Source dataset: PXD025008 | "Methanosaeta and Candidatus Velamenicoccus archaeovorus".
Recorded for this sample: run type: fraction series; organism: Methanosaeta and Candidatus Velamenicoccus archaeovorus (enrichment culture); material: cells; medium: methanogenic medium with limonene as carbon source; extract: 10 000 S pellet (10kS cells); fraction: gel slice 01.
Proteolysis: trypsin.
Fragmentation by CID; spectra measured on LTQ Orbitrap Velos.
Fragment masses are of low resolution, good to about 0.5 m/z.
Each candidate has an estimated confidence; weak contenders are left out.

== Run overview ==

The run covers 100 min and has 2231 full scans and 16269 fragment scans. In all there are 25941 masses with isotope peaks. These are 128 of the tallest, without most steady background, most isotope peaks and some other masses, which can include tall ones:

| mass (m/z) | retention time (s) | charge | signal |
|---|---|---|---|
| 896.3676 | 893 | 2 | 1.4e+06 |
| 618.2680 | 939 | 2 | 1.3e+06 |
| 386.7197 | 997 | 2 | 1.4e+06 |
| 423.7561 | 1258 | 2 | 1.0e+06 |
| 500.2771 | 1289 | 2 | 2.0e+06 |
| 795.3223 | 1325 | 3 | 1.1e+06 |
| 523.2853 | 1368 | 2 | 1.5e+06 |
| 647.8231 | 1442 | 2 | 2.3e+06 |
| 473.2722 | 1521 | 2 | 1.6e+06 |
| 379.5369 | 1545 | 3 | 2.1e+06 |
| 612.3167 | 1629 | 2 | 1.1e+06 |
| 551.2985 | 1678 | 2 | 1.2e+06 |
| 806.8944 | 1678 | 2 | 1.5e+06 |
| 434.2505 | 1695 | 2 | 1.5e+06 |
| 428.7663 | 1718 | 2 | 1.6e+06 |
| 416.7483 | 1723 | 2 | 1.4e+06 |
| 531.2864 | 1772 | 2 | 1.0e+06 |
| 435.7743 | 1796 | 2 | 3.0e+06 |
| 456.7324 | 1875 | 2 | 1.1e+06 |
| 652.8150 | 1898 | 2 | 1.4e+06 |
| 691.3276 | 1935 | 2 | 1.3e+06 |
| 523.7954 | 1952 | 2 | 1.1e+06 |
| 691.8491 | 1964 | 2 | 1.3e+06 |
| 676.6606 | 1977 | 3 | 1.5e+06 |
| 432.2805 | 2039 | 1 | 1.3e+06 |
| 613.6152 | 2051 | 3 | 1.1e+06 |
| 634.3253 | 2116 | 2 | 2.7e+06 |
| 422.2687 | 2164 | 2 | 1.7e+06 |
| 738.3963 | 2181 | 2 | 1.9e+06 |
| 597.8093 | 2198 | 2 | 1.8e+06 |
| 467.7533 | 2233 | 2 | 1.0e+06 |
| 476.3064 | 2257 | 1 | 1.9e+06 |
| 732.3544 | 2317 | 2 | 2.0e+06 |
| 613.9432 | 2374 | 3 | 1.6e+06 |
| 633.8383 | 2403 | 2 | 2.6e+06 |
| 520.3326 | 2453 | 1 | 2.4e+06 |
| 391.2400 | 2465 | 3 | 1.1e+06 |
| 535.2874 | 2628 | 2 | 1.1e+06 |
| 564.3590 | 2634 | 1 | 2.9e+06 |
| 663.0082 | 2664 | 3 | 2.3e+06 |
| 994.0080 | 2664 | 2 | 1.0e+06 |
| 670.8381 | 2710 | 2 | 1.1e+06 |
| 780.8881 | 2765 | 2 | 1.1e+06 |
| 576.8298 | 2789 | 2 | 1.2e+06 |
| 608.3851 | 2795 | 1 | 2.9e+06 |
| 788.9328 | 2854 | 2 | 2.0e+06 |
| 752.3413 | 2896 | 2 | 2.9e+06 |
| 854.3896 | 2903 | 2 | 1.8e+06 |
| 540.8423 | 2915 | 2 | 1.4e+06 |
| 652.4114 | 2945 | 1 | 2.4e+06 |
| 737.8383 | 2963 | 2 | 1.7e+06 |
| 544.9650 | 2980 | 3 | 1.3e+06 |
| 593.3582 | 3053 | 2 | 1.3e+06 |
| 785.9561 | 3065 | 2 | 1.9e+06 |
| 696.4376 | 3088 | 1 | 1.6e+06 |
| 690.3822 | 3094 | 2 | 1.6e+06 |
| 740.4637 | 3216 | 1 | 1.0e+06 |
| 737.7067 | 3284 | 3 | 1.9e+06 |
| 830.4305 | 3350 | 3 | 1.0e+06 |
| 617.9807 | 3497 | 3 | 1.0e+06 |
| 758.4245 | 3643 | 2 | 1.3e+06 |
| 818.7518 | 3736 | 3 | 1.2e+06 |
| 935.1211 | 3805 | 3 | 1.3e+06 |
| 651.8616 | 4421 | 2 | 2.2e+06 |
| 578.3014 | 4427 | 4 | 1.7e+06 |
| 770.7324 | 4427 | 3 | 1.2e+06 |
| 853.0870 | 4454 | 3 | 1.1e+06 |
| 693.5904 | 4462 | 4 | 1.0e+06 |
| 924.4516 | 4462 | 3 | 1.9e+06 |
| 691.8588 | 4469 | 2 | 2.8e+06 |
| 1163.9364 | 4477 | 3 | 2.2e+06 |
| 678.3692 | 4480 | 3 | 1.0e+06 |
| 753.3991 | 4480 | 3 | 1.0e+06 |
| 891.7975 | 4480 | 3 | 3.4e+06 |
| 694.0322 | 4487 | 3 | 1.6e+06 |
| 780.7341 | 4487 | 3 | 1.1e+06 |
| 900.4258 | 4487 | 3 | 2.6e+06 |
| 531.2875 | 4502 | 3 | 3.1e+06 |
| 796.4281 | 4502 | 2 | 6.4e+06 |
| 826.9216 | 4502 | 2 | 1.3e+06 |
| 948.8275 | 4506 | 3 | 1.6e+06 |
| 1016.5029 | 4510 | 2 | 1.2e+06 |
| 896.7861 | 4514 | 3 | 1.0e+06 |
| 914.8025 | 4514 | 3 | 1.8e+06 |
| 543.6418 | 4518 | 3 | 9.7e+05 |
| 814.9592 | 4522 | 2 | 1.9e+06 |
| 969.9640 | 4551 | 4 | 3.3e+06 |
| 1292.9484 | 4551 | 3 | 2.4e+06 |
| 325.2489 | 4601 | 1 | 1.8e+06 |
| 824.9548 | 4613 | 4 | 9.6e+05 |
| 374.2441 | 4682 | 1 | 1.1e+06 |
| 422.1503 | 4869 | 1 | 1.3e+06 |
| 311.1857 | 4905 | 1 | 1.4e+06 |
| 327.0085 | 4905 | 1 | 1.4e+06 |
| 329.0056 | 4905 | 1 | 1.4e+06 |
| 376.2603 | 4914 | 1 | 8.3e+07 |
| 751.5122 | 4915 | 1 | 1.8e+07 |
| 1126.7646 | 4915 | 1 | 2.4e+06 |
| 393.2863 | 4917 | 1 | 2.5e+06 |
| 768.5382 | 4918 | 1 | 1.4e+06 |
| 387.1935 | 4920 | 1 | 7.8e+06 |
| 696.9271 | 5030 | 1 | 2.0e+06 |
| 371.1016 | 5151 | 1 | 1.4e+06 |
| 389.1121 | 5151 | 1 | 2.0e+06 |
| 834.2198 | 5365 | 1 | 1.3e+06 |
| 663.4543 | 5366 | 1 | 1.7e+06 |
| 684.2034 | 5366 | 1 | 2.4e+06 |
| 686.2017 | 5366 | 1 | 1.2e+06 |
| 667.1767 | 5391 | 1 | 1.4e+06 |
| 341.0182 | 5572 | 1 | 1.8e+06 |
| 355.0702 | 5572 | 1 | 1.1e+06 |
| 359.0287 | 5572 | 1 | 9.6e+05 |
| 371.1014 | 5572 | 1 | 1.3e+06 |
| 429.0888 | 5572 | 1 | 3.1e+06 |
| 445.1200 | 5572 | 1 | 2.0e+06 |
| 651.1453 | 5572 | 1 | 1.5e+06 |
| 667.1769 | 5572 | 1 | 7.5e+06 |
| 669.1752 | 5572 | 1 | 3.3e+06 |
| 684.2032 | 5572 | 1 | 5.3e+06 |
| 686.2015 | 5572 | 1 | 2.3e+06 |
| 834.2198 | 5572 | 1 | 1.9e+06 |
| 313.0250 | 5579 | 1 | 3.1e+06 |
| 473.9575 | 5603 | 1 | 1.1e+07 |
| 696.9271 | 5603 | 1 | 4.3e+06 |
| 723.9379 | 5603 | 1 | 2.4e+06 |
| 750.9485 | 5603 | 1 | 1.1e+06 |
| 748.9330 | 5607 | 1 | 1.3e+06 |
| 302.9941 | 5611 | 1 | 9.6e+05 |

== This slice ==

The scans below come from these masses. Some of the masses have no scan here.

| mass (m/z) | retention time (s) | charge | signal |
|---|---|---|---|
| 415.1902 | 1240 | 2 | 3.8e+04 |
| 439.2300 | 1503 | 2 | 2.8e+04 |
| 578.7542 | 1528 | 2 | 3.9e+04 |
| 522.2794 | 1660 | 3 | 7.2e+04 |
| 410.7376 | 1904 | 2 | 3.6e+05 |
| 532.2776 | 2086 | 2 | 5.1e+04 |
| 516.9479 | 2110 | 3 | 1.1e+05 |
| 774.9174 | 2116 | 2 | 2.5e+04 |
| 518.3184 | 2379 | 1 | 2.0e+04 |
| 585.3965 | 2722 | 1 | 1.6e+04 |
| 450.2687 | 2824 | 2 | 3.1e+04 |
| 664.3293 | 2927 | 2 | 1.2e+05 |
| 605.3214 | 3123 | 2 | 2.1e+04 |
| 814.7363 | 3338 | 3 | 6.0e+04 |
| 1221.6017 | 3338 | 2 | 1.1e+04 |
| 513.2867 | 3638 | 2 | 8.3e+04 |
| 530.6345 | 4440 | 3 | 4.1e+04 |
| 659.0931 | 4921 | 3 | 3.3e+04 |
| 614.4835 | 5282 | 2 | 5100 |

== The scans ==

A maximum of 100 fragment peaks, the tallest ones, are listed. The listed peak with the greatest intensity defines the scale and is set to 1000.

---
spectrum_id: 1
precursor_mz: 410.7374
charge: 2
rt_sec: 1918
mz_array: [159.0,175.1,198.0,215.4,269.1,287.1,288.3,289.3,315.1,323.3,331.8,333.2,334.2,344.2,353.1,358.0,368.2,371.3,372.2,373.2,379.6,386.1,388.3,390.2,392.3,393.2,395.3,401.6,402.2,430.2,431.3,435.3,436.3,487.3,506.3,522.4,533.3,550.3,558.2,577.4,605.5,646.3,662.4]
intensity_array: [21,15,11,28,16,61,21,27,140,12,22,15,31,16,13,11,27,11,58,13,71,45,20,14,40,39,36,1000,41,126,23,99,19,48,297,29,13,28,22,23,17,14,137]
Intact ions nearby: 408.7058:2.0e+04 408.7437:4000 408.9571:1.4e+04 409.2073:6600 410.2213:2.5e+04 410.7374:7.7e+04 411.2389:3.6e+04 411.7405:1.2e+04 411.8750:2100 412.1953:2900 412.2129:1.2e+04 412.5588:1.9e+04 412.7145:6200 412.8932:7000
Ranked matches:
1) GTGVAFIR, almost certain
Explained peaks: y1 = 175.1, y3 = 435.3, y4 = 506.3, y6 = 662.4, y6 2+ = 331.8, b2 = 159.0, b4 = 315.1, b5 = 386.1, b6 = 533.3, b5-H2O = 368.2, precursor-H2O 2+ = 401.6, y3 13C = 436.3

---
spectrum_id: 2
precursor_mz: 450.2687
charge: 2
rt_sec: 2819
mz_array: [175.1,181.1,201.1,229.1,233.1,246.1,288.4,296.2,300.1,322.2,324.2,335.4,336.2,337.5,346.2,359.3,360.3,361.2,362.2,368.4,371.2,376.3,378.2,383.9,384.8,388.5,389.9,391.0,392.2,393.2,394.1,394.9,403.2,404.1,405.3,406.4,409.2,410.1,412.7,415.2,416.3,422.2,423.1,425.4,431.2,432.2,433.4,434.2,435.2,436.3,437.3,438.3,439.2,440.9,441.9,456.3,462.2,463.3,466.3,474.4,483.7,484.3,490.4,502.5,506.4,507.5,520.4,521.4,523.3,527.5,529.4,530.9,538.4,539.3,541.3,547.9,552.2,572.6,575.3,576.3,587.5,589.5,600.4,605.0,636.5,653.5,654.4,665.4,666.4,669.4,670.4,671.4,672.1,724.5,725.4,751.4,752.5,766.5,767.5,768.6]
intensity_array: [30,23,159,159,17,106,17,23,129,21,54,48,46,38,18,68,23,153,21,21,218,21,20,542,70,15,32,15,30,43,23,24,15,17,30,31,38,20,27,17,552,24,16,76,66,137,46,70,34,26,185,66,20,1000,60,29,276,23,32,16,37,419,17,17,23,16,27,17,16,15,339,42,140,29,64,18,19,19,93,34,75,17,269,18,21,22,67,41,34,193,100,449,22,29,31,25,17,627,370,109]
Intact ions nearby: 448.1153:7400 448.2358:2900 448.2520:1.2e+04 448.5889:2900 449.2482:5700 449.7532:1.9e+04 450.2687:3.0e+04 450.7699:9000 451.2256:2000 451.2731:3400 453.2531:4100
Ranked matches:
1) DLAALGIAR, almost certain
Explained peaks: y1 = 175.1, y2 = 246.1, y3 = 359.3, y4 = 416.3, y5 = 529.4, y6 = 600.4, y7 = 671.4, b2 = 229.1, b3 = 300.1, b4 = 371.2, b5 = 484.3, b6 = 541.3, b8 = 725.4, b5-H2O = 466.3, a2 = 201.1, precursor-H2O 2+ = 440.9, y3 13C = 360.3

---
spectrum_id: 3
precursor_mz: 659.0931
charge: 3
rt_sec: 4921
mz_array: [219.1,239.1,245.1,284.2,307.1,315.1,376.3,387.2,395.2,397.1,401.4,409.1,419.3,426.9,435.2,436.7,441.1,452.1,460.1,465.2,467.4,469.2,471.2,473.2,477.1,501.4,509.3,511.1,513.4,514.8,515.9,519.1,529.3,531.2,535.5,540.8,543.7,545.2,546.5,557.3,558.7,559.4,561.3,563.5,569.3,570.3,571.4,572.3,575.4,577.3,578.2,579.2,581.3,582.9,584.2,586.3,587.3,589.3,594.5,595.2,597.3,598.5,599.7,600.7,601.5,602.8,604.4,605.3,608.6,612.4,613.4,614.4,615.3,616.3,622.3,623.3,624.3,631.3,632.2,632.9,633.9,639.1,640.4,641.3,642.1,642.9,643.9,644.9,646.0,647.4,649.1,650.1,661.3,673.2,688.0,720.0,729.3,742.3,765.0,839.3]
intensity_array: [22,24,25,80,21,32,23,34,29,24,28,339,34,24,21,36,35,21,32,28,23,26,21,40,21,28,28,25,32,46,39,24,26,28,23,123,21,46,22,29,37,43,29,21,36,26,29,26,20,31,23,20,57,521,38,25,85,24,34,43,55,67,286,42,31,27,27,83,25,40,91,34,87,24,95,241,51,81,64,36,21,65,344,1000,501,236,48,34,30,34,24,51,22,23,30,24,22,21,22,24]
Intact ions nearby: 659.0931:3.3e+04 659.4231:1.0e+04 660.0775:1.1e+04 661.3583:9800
Ranked matches: none found

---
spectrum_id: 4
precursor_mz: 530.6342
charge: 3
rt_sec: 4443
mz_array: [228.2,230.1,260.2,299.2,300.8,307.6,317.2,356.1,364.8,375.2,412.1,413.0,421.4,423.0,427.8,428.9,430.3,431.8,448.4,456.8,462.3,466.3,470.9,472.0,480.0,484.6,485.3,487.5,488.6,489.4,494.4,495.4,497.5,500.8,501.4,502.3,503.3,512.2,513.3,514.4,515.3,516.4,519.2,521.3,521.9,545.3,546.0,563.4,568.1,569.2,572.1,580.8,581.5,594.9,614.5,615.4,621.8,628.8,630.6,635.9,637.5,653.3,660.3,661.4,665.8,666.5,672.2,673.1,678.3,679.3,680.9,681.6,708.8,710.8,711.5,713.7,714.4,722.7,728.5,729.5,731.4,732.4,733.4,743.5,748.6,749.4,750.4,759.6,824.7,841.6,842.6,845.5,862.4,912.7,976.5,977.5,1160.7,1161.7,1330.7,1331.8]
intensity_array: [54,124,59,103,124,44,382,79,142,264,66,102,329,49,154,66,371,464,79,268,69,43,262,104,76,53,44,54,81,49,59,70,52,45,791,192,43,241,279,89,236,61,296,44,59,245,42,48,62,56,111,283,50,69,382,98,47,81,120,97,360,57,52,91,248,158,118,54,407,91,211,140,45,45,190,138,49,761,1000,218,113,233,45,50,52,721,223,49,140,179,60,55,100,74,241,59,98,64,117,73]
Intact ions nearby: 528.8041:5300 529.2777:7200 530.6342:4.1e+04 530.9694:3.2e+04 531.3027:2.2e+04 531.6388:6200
Ranked matches:
1) NDTALYALNLAIGLK, almost certain
Explained peaks: y2 = 260.2, y3 = 317.2, y4 = 430.3, y5 = 501.4, y6 = 614.5, y7 = 728.5, y7 2+ = 364.8, y8 = 841.6, y8 2+ = 421.4, y9 = 912.7, y9 2+ = 456.8, y11 2+ = 594.9, y12 2+ = 630.6, y13 2+ = 680.9, b2 = 230.1, b5 = 515.3, b6 = 678.3, b7 = 749.4, b7 2+ = 375.2, b8 = 862.4, b8 2+ = 431.8, b9 = 976.5, b10 2+ = 545.3, b11 = 1160.7, b11 2+ = 580.8, b12 2+ = 637.5, b13 = 1330.7, b13 2+ = 665.8, b14 2+ = 722.7, b6-H2O = 660.3, b6-NH3 = 661.4, b7-H2O = 731.4, b8-NH3 = 845.5, y5 13C = 502.3, b5 13C = 516.4, y6 13C = 615.4, b6 13C = 679.3, y7 13C = 729.5, b7 13C = 750.4, y8 13C = 842.6, b9 13C = 977.5, b11 13C = 1161.7, b13 13C = 1331.8

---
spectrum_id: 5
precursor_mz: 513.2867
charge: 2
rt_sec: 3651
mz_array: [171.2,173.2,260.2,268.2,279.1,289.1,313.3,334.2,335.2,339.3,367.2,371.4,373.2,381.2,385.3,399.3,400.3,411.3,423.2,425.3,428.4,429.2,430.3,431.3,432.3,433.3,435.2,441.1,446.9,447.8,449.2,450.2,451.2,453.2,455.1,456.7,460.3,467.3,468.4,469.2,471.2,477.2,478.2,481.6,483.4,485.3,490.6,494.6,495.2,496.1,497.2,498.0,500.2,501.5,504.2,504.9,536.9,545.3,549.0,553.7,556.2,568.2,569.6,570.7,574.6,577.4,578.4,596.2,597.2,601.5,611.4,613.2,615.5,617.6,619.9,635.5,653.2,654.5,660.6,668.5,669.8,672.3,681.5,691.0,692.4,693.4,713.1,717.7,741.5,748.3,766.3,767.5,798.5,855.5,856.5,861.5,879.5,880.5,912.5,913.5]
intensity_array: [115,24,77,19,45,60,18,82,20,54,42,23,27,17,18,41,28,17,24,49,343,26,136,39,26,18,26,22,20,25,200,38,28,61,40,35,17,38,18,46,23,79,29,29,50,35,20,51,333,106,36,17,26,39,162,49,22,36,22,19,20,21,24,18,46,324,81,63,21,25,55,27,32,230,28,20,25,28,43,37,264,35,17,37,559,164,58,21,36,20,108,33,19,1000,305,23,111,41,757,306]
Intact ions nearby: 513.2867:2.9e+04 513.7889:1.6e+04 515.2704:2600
Ranked matches:
1) LGYDFGLLK, almost certain
Explained peaks: y2 = 260.2, y3 = 373.2, y4 = 430.3, y5 = 577.4, y6 = 692.4, y7 = 855.5, y7 2+ = 428.4, y8 = 912.5, b2 = 171.2, b3 = 334.2, b4 = 449.2, b5 = 596.2, b6 = 653.2, b7 = 766.3, b8 = 879.5, b8-H2O = 861.5, precursor-H2O 2+ = 504.2, b4 13C = 450.2, y5 13C = 578.4, b5 13C = 597.2, y6 13C = 693.4, b7 13C = 767.5, y7 13C = 856.5, b8 13C = 880.5, y8 13C = 913.5

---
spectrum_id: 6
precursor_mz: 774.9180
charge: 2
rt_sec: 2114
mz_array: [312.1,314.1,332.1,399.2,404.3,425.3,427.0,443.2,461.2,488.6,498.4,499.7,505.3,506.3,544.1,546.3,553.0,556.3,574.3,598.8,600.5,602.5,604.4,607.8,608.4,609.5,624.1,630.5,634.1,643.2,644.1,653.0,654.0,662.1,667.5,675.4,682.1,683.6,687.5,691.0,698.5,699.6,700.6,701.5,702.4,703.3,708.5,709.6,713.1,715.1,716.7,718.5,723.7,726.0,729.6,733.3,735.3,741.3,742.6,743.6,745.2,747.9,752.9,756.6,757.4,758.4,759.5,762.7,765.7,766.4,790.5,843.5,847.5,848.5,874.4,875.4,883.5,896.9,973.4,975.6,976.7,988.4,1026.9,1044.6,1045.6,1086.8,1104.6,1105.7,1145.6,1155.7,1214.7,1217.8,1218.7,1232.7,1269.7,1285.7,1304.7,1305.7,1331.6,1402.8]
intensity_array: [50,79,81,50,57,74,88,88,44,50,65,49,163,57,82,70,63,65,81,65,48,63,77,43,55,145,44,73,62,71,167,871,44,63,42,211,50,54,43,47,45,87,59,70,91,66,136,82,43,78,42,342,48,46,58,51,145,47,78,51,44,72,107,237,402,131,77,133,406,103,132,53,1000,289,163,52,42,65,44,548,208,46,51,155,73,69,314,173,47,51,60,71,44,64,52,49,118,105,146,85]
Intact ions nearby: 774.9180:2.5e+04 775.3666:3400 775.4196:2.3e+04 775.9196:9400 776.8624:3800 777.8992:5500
Ranked matches:
1) LMSLEKGDAVTSVAK, almost certain
Explained peaks: y4 = 404.3, y5 = 505.3, y6 = 604.4, y7 = 675.4, y8 = 790.5, y9 = 847.5, y10 = 975.6, y11 = 1104.6, y12 = 1217.8, y12 2+ = 609.5, y13 = 1304.7, y13 2+ = 653.0, y14 2+ = 718.5, b3 = 332.1, b5 = 574.3, b6 = 702.4, b8 = 874.4, b10 = 1044.6, b11 = 1145.6, b12 = 1232.7, b13 = 1331.6, b14 = 1402.8, b3-H2O = 314.1, b5-H2O = 556.3, b12-H2O = 1214.7, a5 = 546.3, precursor-H2O 2+ = 765.7, y5 13C = 506.3, y9 13C = 848.5, b8 13C = 875.4, y10 13C = 976.7, b10 13C = 1045.6, y11 13C = 1105.7, y12 13C = 1218.7, y13 13C = 1305.7

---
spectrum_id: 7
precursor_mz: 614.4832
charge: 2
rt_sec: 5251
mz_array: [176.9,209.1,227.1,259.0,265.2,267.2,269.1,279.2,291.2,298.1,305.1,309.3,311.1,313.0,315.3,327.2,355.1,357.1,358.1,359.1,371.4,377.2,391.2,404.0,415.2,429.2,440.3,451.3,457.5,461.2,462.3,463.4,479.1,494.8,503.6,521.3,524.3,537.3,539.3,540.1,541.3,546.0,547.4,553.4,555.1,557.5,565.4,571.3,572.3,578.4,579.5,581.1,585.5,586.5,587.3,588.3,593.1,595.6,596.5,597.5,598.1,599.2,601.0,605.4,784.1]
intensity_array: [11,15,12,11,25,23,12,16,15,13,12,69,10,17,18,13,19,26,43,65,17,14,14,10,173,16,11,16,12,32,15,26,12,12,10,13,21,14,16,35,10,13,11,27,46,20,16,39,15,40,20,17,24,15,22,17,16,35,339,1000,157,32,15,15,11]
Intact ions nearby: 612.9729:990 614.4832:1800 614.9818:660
Ranked matches: not identified

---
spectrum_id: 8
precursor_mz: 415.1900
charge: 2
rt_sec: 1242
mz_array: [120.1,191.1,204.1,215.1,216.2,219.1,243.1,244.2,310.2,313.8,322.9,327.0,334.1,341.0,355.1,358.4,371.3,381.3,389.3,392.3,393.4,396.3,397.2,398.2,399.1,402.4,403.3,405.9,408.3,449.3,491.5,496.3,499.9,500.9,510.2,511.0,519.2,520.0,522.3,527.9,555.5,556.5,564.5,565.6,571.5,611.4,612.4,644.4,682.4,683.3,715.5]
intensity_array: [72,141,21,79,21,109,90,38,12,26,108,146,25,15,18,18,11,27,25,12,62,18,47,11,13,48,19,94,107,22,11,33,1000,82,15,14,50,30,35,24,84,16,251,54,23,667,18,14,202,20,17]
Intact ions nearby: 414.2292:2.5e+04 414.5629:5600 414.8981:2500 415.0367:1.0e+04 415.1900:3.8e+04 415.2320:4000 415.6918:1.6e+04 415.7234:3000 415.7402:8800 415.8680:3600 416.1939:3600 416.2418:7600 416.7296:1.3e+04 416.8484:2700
Ranked matches:
1) FADDAYK, almost certain
Explained peaks: y3 = 381.3, y4 = 496.3, y5 = 611.4, y6 = 682.4, b2 = 219.1, b3 = 334.1, b4 = 449.3, a2 = 191.1, y5 13C = 612.4

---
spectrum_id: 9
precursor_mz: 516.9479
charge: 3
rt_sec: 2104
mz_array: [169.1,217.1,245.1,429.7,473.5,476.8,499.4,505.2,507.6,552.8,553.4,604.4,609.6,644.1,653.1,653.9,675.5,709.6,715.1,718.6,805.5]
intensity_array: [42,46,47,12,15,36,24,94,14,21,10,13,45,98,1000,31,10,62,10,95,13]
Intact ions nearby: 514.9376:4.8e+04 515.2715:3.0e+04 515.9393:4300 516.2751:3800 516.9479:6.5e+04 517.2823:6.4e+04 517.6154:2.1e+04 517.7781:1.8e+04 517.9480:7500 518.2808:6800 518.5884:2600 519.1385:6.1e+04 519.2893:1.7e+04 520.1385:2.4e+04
Same neutral mass as scan 6, in a different charge state and at about the same time. Shared peaks include scan 6's y5, y7, y12 2+, y13 2+ and y14 2+.
Ranked matches:
1) LMSLEKGDAVTSVAK, almost certain
Explained peaks: y5 = 505.2, y7 = 675.5, y11 2+ = 552.8, y12 2+ = 609.6, y13 2+ = 653.1, y14 2+ = 718.6, b2 = 245.1, y13-H2O 2+ = 644.1, a2 = 217.1

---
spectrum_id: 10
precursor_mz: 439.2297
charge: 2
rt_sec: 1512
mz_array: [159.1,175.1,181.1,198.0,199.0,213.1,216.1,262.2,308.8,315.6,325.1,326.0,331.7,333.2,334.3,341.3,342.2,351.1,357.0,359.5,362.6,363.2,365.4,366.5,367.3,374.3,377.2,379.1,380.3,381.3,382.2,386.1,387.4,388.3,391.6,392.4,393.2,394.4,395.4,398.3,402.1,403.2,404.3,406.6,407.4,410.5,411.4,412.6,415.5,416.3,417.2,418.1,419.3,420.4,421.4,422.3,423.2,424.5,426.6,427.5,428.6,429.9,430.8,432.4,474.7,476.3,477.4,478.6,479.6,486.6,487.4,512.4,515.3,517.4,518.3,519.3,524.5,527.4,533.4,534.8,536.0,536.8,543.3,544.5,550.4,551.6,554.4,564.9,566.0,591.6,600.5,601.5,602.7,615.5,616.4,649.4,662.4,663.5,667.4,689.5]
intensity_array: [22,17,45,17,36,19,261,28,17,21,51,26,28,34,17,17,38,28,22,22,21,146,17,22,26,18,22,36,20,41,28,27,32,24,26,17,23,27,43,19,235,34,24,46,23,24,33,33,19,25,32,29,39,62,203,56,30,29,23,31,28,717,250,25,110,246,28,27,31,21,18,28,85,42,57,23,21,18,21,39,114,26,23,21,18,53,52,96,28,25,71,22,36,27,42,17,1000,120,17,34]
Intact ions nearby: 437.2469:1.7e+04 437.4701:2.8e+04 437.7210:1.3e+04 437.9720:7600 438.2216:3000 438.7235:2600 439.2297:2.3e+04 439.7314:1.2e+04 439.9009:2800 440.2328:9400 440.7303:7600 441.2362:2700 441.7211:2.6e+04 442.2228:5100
Ranked matches:
1) SQWITSR, almost certain
Explained peaks: y2 = 262.2, y3 = 363.2, y4 = 476.3, y5 = 662.4, b2 = 216.1, b3 = 402.1, b4 = 515.3, precursor-H2O 2+ = 429.9, imm W = 159.1, b3 13C = 403.2, y4 13C = 477.4, y5 13C = 663.5

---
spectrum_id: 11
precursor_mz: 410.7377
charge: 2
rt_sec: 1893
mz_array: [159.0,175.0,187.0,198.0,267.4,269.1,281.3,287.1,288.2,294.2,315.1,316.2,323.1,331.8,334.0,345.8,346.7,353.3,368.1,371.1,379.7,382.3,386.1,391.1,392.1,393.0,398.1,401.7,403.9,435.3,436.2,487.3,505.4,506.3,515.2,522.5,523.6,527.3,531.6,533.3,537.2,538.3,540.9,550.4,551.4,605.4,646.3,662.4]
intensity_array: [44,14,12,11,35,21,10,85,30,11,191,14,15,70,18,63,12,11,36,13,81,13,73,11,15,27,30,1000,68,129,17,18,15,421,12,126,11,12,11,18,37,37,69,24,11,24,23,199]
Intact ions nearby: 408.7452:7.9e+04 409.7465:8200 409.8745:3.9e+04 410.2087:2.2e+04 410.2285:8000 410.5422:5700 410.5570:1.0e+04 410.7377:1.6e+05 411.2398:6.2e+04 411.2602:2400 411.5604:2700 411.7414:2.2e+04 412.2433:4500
The same precursor as scan 1 and at about the same time. Shared peaks include scan 1's b2, b4, b5, y3, y4, y6 and y6 2+.
Ranked matches:
1) GTGVAFIR, almost certain
Explained peaks: y2 = 288.2, y3 = 435.3, y4 = 506.3, y5 = 605.4, y6 = 662.4, y6 2+ = 331.8, b2 = 159.0, b4 = 315.1, b5 = 386.1, b7 = 646.3, b5-H2O = 368.1, a4 = 287.1, precursor-H2O 2+ = 401.7, y3 13C = 436.2

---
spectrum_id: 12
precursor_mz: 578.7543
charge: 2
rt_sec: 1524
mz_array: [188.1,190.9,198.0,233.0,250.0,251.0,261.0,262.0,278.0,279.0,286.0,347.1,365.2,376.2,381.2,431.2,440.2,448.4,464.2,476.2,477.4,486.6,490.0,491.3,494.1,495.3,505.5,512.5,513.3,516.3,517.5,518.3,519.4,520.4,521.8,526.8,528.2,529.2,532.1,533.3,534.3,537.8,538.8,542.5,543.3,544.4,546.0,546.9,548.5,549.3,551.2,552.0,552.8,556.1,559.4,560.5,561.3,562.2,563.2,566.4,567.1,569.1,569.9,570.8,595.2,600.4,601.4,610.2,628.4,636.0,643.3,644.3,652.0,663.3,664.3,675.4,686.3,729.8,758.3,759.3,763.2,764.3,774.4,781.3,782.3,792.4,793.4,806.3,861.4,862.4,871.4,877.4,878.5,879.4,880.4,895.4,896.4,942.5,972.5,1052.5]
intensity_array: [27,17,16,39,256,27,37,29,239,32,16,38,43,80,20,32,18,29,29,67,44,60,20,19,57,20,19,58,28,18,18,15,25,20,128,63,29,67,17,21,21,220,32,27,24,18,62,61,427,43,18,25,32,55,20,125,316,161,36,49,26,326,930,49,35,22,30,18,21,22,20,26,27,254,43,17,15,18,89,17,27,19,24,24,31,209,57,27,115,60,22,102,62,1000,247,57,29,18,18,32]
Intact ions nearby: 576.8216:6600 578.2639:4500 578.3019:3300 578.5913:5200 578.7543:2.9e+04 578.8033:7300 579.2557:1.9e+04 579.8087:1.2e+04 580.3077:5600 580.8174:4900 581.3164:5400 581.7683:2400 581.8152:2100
Ranked matches:
1) NYSETWNSR, almost certain
Explained peaks: y3 = 376.2, y4 = 562.2, y5 = 663.3, y6 = 792.4, y7 = 879.4, y8 2+ = 521.8, b2 = 278.0, b3 = 365.2, b5 = 595.2, b6 = 781.3, b7 = 895.4, y6-H2O = 774.4, y7-H2O = 861.4, b2-NH3 = 261.0, b3-H2O = 347.1, b4-H2O = 476.2, b6-H2O = 763.2, b7-H2O = 877.4, a2 = 250.0, precursor-H2O 2+ = 569.9, y4 13C = 563.2, y5 13C = 664.3, y6 13C = 793.4, b7-H2O 13C = 878.5, y7 13C = 880.4, b7 13C = 896.4

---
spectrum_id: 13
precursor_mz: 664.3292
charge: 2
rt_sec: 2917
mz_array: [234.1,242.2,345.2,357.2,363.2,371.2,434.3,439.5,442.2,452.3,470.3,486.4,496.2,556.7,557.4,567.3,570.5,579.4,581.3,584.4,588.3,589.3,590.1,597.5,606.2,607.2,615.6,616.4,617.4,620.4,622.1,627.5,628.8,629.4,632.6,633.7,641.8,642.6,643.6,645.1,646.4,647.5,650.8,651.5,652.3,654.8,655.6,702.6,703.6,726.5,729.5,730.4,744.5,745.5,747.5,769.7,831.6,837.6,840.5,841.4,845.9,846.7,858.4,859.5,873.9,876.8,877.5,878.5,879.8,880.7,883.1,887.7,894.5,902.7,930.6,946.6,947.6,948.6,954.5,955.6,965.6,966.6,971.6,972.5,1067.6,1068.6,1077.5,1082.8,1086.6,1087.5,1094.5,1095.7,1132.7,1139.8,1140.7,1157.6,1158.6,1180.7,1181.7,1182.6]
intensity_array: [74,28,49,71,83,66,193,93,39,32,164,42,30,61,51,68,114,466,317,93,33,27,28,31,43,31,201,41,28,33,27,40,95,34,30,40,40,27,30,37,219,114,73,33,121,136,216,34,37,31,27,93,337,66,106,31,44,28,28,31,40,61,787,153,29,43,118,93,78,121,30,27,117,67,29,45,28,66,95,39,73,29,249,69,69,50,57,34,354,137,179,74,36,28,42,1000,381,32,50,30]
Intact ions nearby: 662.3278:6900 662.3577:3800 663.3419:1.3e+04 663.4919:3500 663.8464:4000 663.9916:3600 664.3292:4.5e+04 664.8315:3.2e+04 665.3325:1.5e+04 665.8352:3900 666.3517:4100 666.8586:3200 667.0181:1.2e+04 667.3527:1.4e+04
Ranked matches:
1) AVADLNYFAESK, almost certain
Explained peaks: y2 = 234.1, y3 = 363.2, y4 = 434.3, y5 = 581.3, y6 = 744.5, y7 = 858.4, y8 = 971.6, y9 = 1086.6, y10 = 1157.6, y10 2+ = 579.4, y11 2+ = 628.8, b3 = 242.2, b4 = 357.2, b5 = 470.3, b6 = 584.4, b7 = 747.5, b8 = 894.5, b9 = 965.6, b10 = 1094.5, b11 = 1181.7, y3-H2O = 345.2, y7-H2O = 840.5, y7-NH3 = 841.4, y8-NH3 = 954.5, y10-H2O 2+ = 570.5, b5-H2O = 452.3, b6-NH3 = 567.3, b7-H2O = 729.5, b7-NH3 = 730.4, b8-NH3 = 877.5, b10-NH3 = 1077.5, precursor-H2O 2+ = 655.6, y6 13C = 745.5, y7 13C = 859.5, y8-NH3 13C = 955.6, b9 13C = 966.6, y8 13C = 972.5, y9 13C = 1087.5, b10 13C = 1095.7, y10 13C = 1158.6, b11 13C = 1182.6

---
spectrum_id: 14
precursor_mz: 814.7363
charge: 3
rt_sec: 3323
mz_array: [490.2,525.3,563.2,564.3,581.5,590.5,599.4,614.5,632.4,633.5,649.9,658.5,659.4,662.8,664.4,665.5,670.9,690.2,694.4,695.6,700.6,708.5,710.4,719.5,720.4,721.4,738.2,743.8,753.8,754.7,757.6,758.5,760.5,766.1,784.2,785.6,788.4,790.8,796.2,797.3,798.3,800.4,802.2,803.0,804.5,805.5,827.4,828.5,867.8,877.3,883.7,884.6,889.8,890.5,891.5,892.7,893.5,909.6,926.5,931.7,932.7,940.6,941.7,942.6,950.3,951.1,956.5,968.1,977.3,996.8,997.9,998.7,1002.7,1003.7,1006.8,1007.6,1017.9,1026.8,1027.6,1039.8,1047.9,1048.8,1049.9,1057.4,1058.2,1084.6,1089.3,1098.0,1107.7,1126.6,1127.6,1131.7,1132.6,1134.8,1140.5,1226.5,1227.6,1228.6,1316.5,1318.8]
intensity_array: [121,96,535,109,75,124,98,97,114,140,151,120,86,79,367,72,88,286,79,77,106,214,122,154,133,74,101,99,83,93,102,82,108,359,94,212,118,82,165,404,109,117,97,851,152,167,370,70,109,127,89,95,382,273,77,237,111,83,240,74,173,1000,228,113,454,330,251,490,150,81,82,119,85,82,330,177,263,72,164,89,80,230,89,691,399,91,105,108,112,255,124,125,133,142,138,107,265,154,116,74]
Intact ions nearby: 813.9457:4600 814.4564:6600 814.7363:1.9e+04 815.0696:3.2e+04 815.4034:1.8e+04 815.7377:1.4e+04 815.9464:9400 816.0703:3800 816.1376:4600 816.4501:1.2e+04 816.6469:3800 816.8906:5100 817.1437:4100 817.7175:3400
Ranked matches:
1) YNLVAENPQSTVVAEYTPQYR, almost certain
Explained peaks: y4 = 563.2, y5 = 664.4, y6 = 827.4, y7 = 956.5, y8 = 1027.6, y9 = 1126.6, y18 2+ = 1026.8, b4 = 490.2, b13 2+ = 708.5, b16 2+ = 889.8, b17 2+ = 940.6, b20 2+ = 1134.8, b17-H2O 2+ = 931.7, y4 13C = 564.3, y5 13C = 665.5, y6 13C = 828.5, y9 13C = 1127.6

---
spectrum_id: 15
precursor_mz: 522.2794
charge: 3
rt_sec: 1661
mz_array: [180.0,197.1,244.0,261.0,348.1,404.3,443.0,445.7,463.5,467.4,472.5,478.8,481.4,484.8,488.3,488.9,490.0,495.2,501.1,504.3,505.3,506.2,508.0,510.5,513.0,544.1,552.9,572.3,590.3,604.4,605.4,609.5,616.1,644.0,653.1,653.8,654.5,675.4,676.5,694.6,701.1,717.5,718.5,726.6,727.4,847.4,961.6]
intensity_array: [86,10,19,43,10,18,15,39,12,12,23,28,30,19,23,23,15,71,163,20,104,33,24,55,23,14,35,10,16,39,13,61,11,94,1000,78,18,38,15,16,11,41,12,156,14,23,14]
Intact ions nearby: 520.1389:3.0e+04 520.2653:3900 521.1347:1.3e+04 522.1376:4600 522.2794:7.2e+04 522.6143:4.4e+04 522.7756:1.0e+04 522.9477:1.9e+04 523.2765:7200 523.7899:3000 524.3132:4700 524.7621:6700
Compared with scan 9, this peptide measures about 15.99 Da heavier. Shared peaks include scan 9's y5, y7, y11 2+, y12 2+ and y13 2+. Moved by the same mass, divided by the ion's charge: scan 9's b2 to 261.0, y14 2+ to 726.6.
Ranked matches:
1) LM[+15.9949]SLEKGDAVTSVAK, almost certain
Explained peaks: y5 = 505.3, y6 = 604.4, y7 = 675.4, y9 = 847.4, y11 2+ = 552.9, y12 2+ = 609.5, y13 2+ = 653.1, y14 2+ = 726.6, b2 = 261.0, b8 2+ = 445.7, b9 2+ = 481.4, y13-H2O 2+ = 644.0, y14-H2O 2+ = 717.5, y5 13C = 506.2, y6 13C = 605.4, y7 13C = 676.5

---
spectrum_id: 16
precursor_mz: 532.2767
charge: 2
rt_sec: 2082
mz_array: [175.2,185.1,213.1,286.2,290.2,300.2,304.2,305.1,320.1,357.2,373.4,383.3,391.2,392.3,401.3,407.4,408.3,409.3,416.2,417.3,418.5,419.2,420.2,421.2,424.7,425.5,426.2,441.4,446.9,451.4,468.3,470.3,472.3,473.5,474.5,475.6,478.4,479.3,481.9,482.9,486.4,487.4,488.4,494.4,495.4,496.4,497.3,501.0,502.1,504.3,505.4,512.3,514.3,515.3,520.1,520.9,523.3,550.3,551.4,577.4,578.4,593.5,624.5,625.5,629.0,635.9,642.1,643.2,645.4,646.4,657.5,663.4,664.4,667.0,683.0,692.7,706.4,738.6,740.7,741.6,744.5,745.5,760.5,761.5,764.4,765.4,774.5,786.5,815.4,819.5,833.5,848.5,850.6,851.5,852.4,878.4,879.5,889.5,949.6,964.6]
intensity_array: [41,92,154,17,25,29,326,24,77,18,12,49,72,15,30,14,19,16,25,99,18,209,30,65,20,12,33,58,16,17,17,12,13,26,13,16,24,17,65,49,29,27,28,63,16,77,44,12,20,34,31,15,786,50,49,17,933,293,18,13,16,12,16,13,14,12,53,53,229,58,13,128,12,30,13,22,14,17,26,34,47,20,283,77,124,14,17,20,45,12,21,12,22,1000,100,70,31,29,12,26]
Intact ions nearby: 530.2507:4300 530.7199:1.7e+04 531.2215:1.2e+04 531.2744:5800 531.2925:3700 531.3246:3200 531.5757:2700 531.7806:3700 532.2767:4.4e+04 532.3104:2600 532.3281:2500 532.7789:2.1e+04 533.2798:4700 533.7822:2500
Ranked matches:
1) VLSTLEMDR, almost certain
Explained peaks: y1 = 175.2, y2 = 290.2, y3 = 421.2, y4 = 550.3, y5 = 663.4, y6 = 764.4, y7 = 851.5, y7 2+ = 426.2, y8 = 964.6, b2 = 213.1, b3 = 300.2, b4 = 401.3, b5 = 514.3, b8 = 889.5, y5-H2O = 645.4, y7-H2O = 833.5, y7-H2O 2+ = 417.3, b4-H2O = 383.3, b5-H2O = 496.4, a2 = 185.1, a5 = 486.4, precursor-H2O 2+ = 523.3, b5 13C = 515.3, y4 13C = 551.4, y5 13C = 664.4, y6 13C = 765.4, y7 13C = 852.4

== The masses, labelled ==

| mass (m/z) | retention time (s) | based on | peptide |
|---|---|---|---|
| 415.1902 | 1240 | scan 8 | FADDAYK |
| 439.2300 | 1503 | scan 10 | SQWITSR |
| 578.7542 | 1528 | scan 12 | NYSETWNSR |
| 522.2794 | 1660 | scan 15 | LM[+15.9949]SLEKGDAVTSVAK |
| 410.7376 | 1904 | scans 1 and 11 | GTGVAFIR |
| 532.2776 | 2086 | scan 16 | VLSTLEMDR |
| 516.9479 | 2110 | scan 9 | LMSLEKGDAVTSVAK |
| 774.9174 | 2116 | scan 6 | LMSLEKGDAVTSVAK |
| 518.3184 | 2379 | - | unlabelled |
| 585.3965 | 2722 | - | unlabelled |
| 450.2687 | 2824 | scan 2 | DLAALGIAR |
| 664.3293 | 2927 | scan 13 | AVADLNYFAESK |
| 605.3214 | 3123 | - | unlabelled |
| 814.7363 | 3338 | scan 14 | YNLVAENPQSTVVAEYTPQYR |
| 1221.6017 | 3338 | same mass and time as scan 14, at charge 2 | YNLVAENPQSTVVAEYTPQYR |
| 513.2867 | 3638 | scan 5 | LGYDFGLLK |
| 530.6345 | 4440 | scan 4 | NDTALYALNLAIGLK |
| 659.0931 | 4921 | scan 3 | unlabelled |
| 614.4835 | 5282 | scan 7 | unlabelled |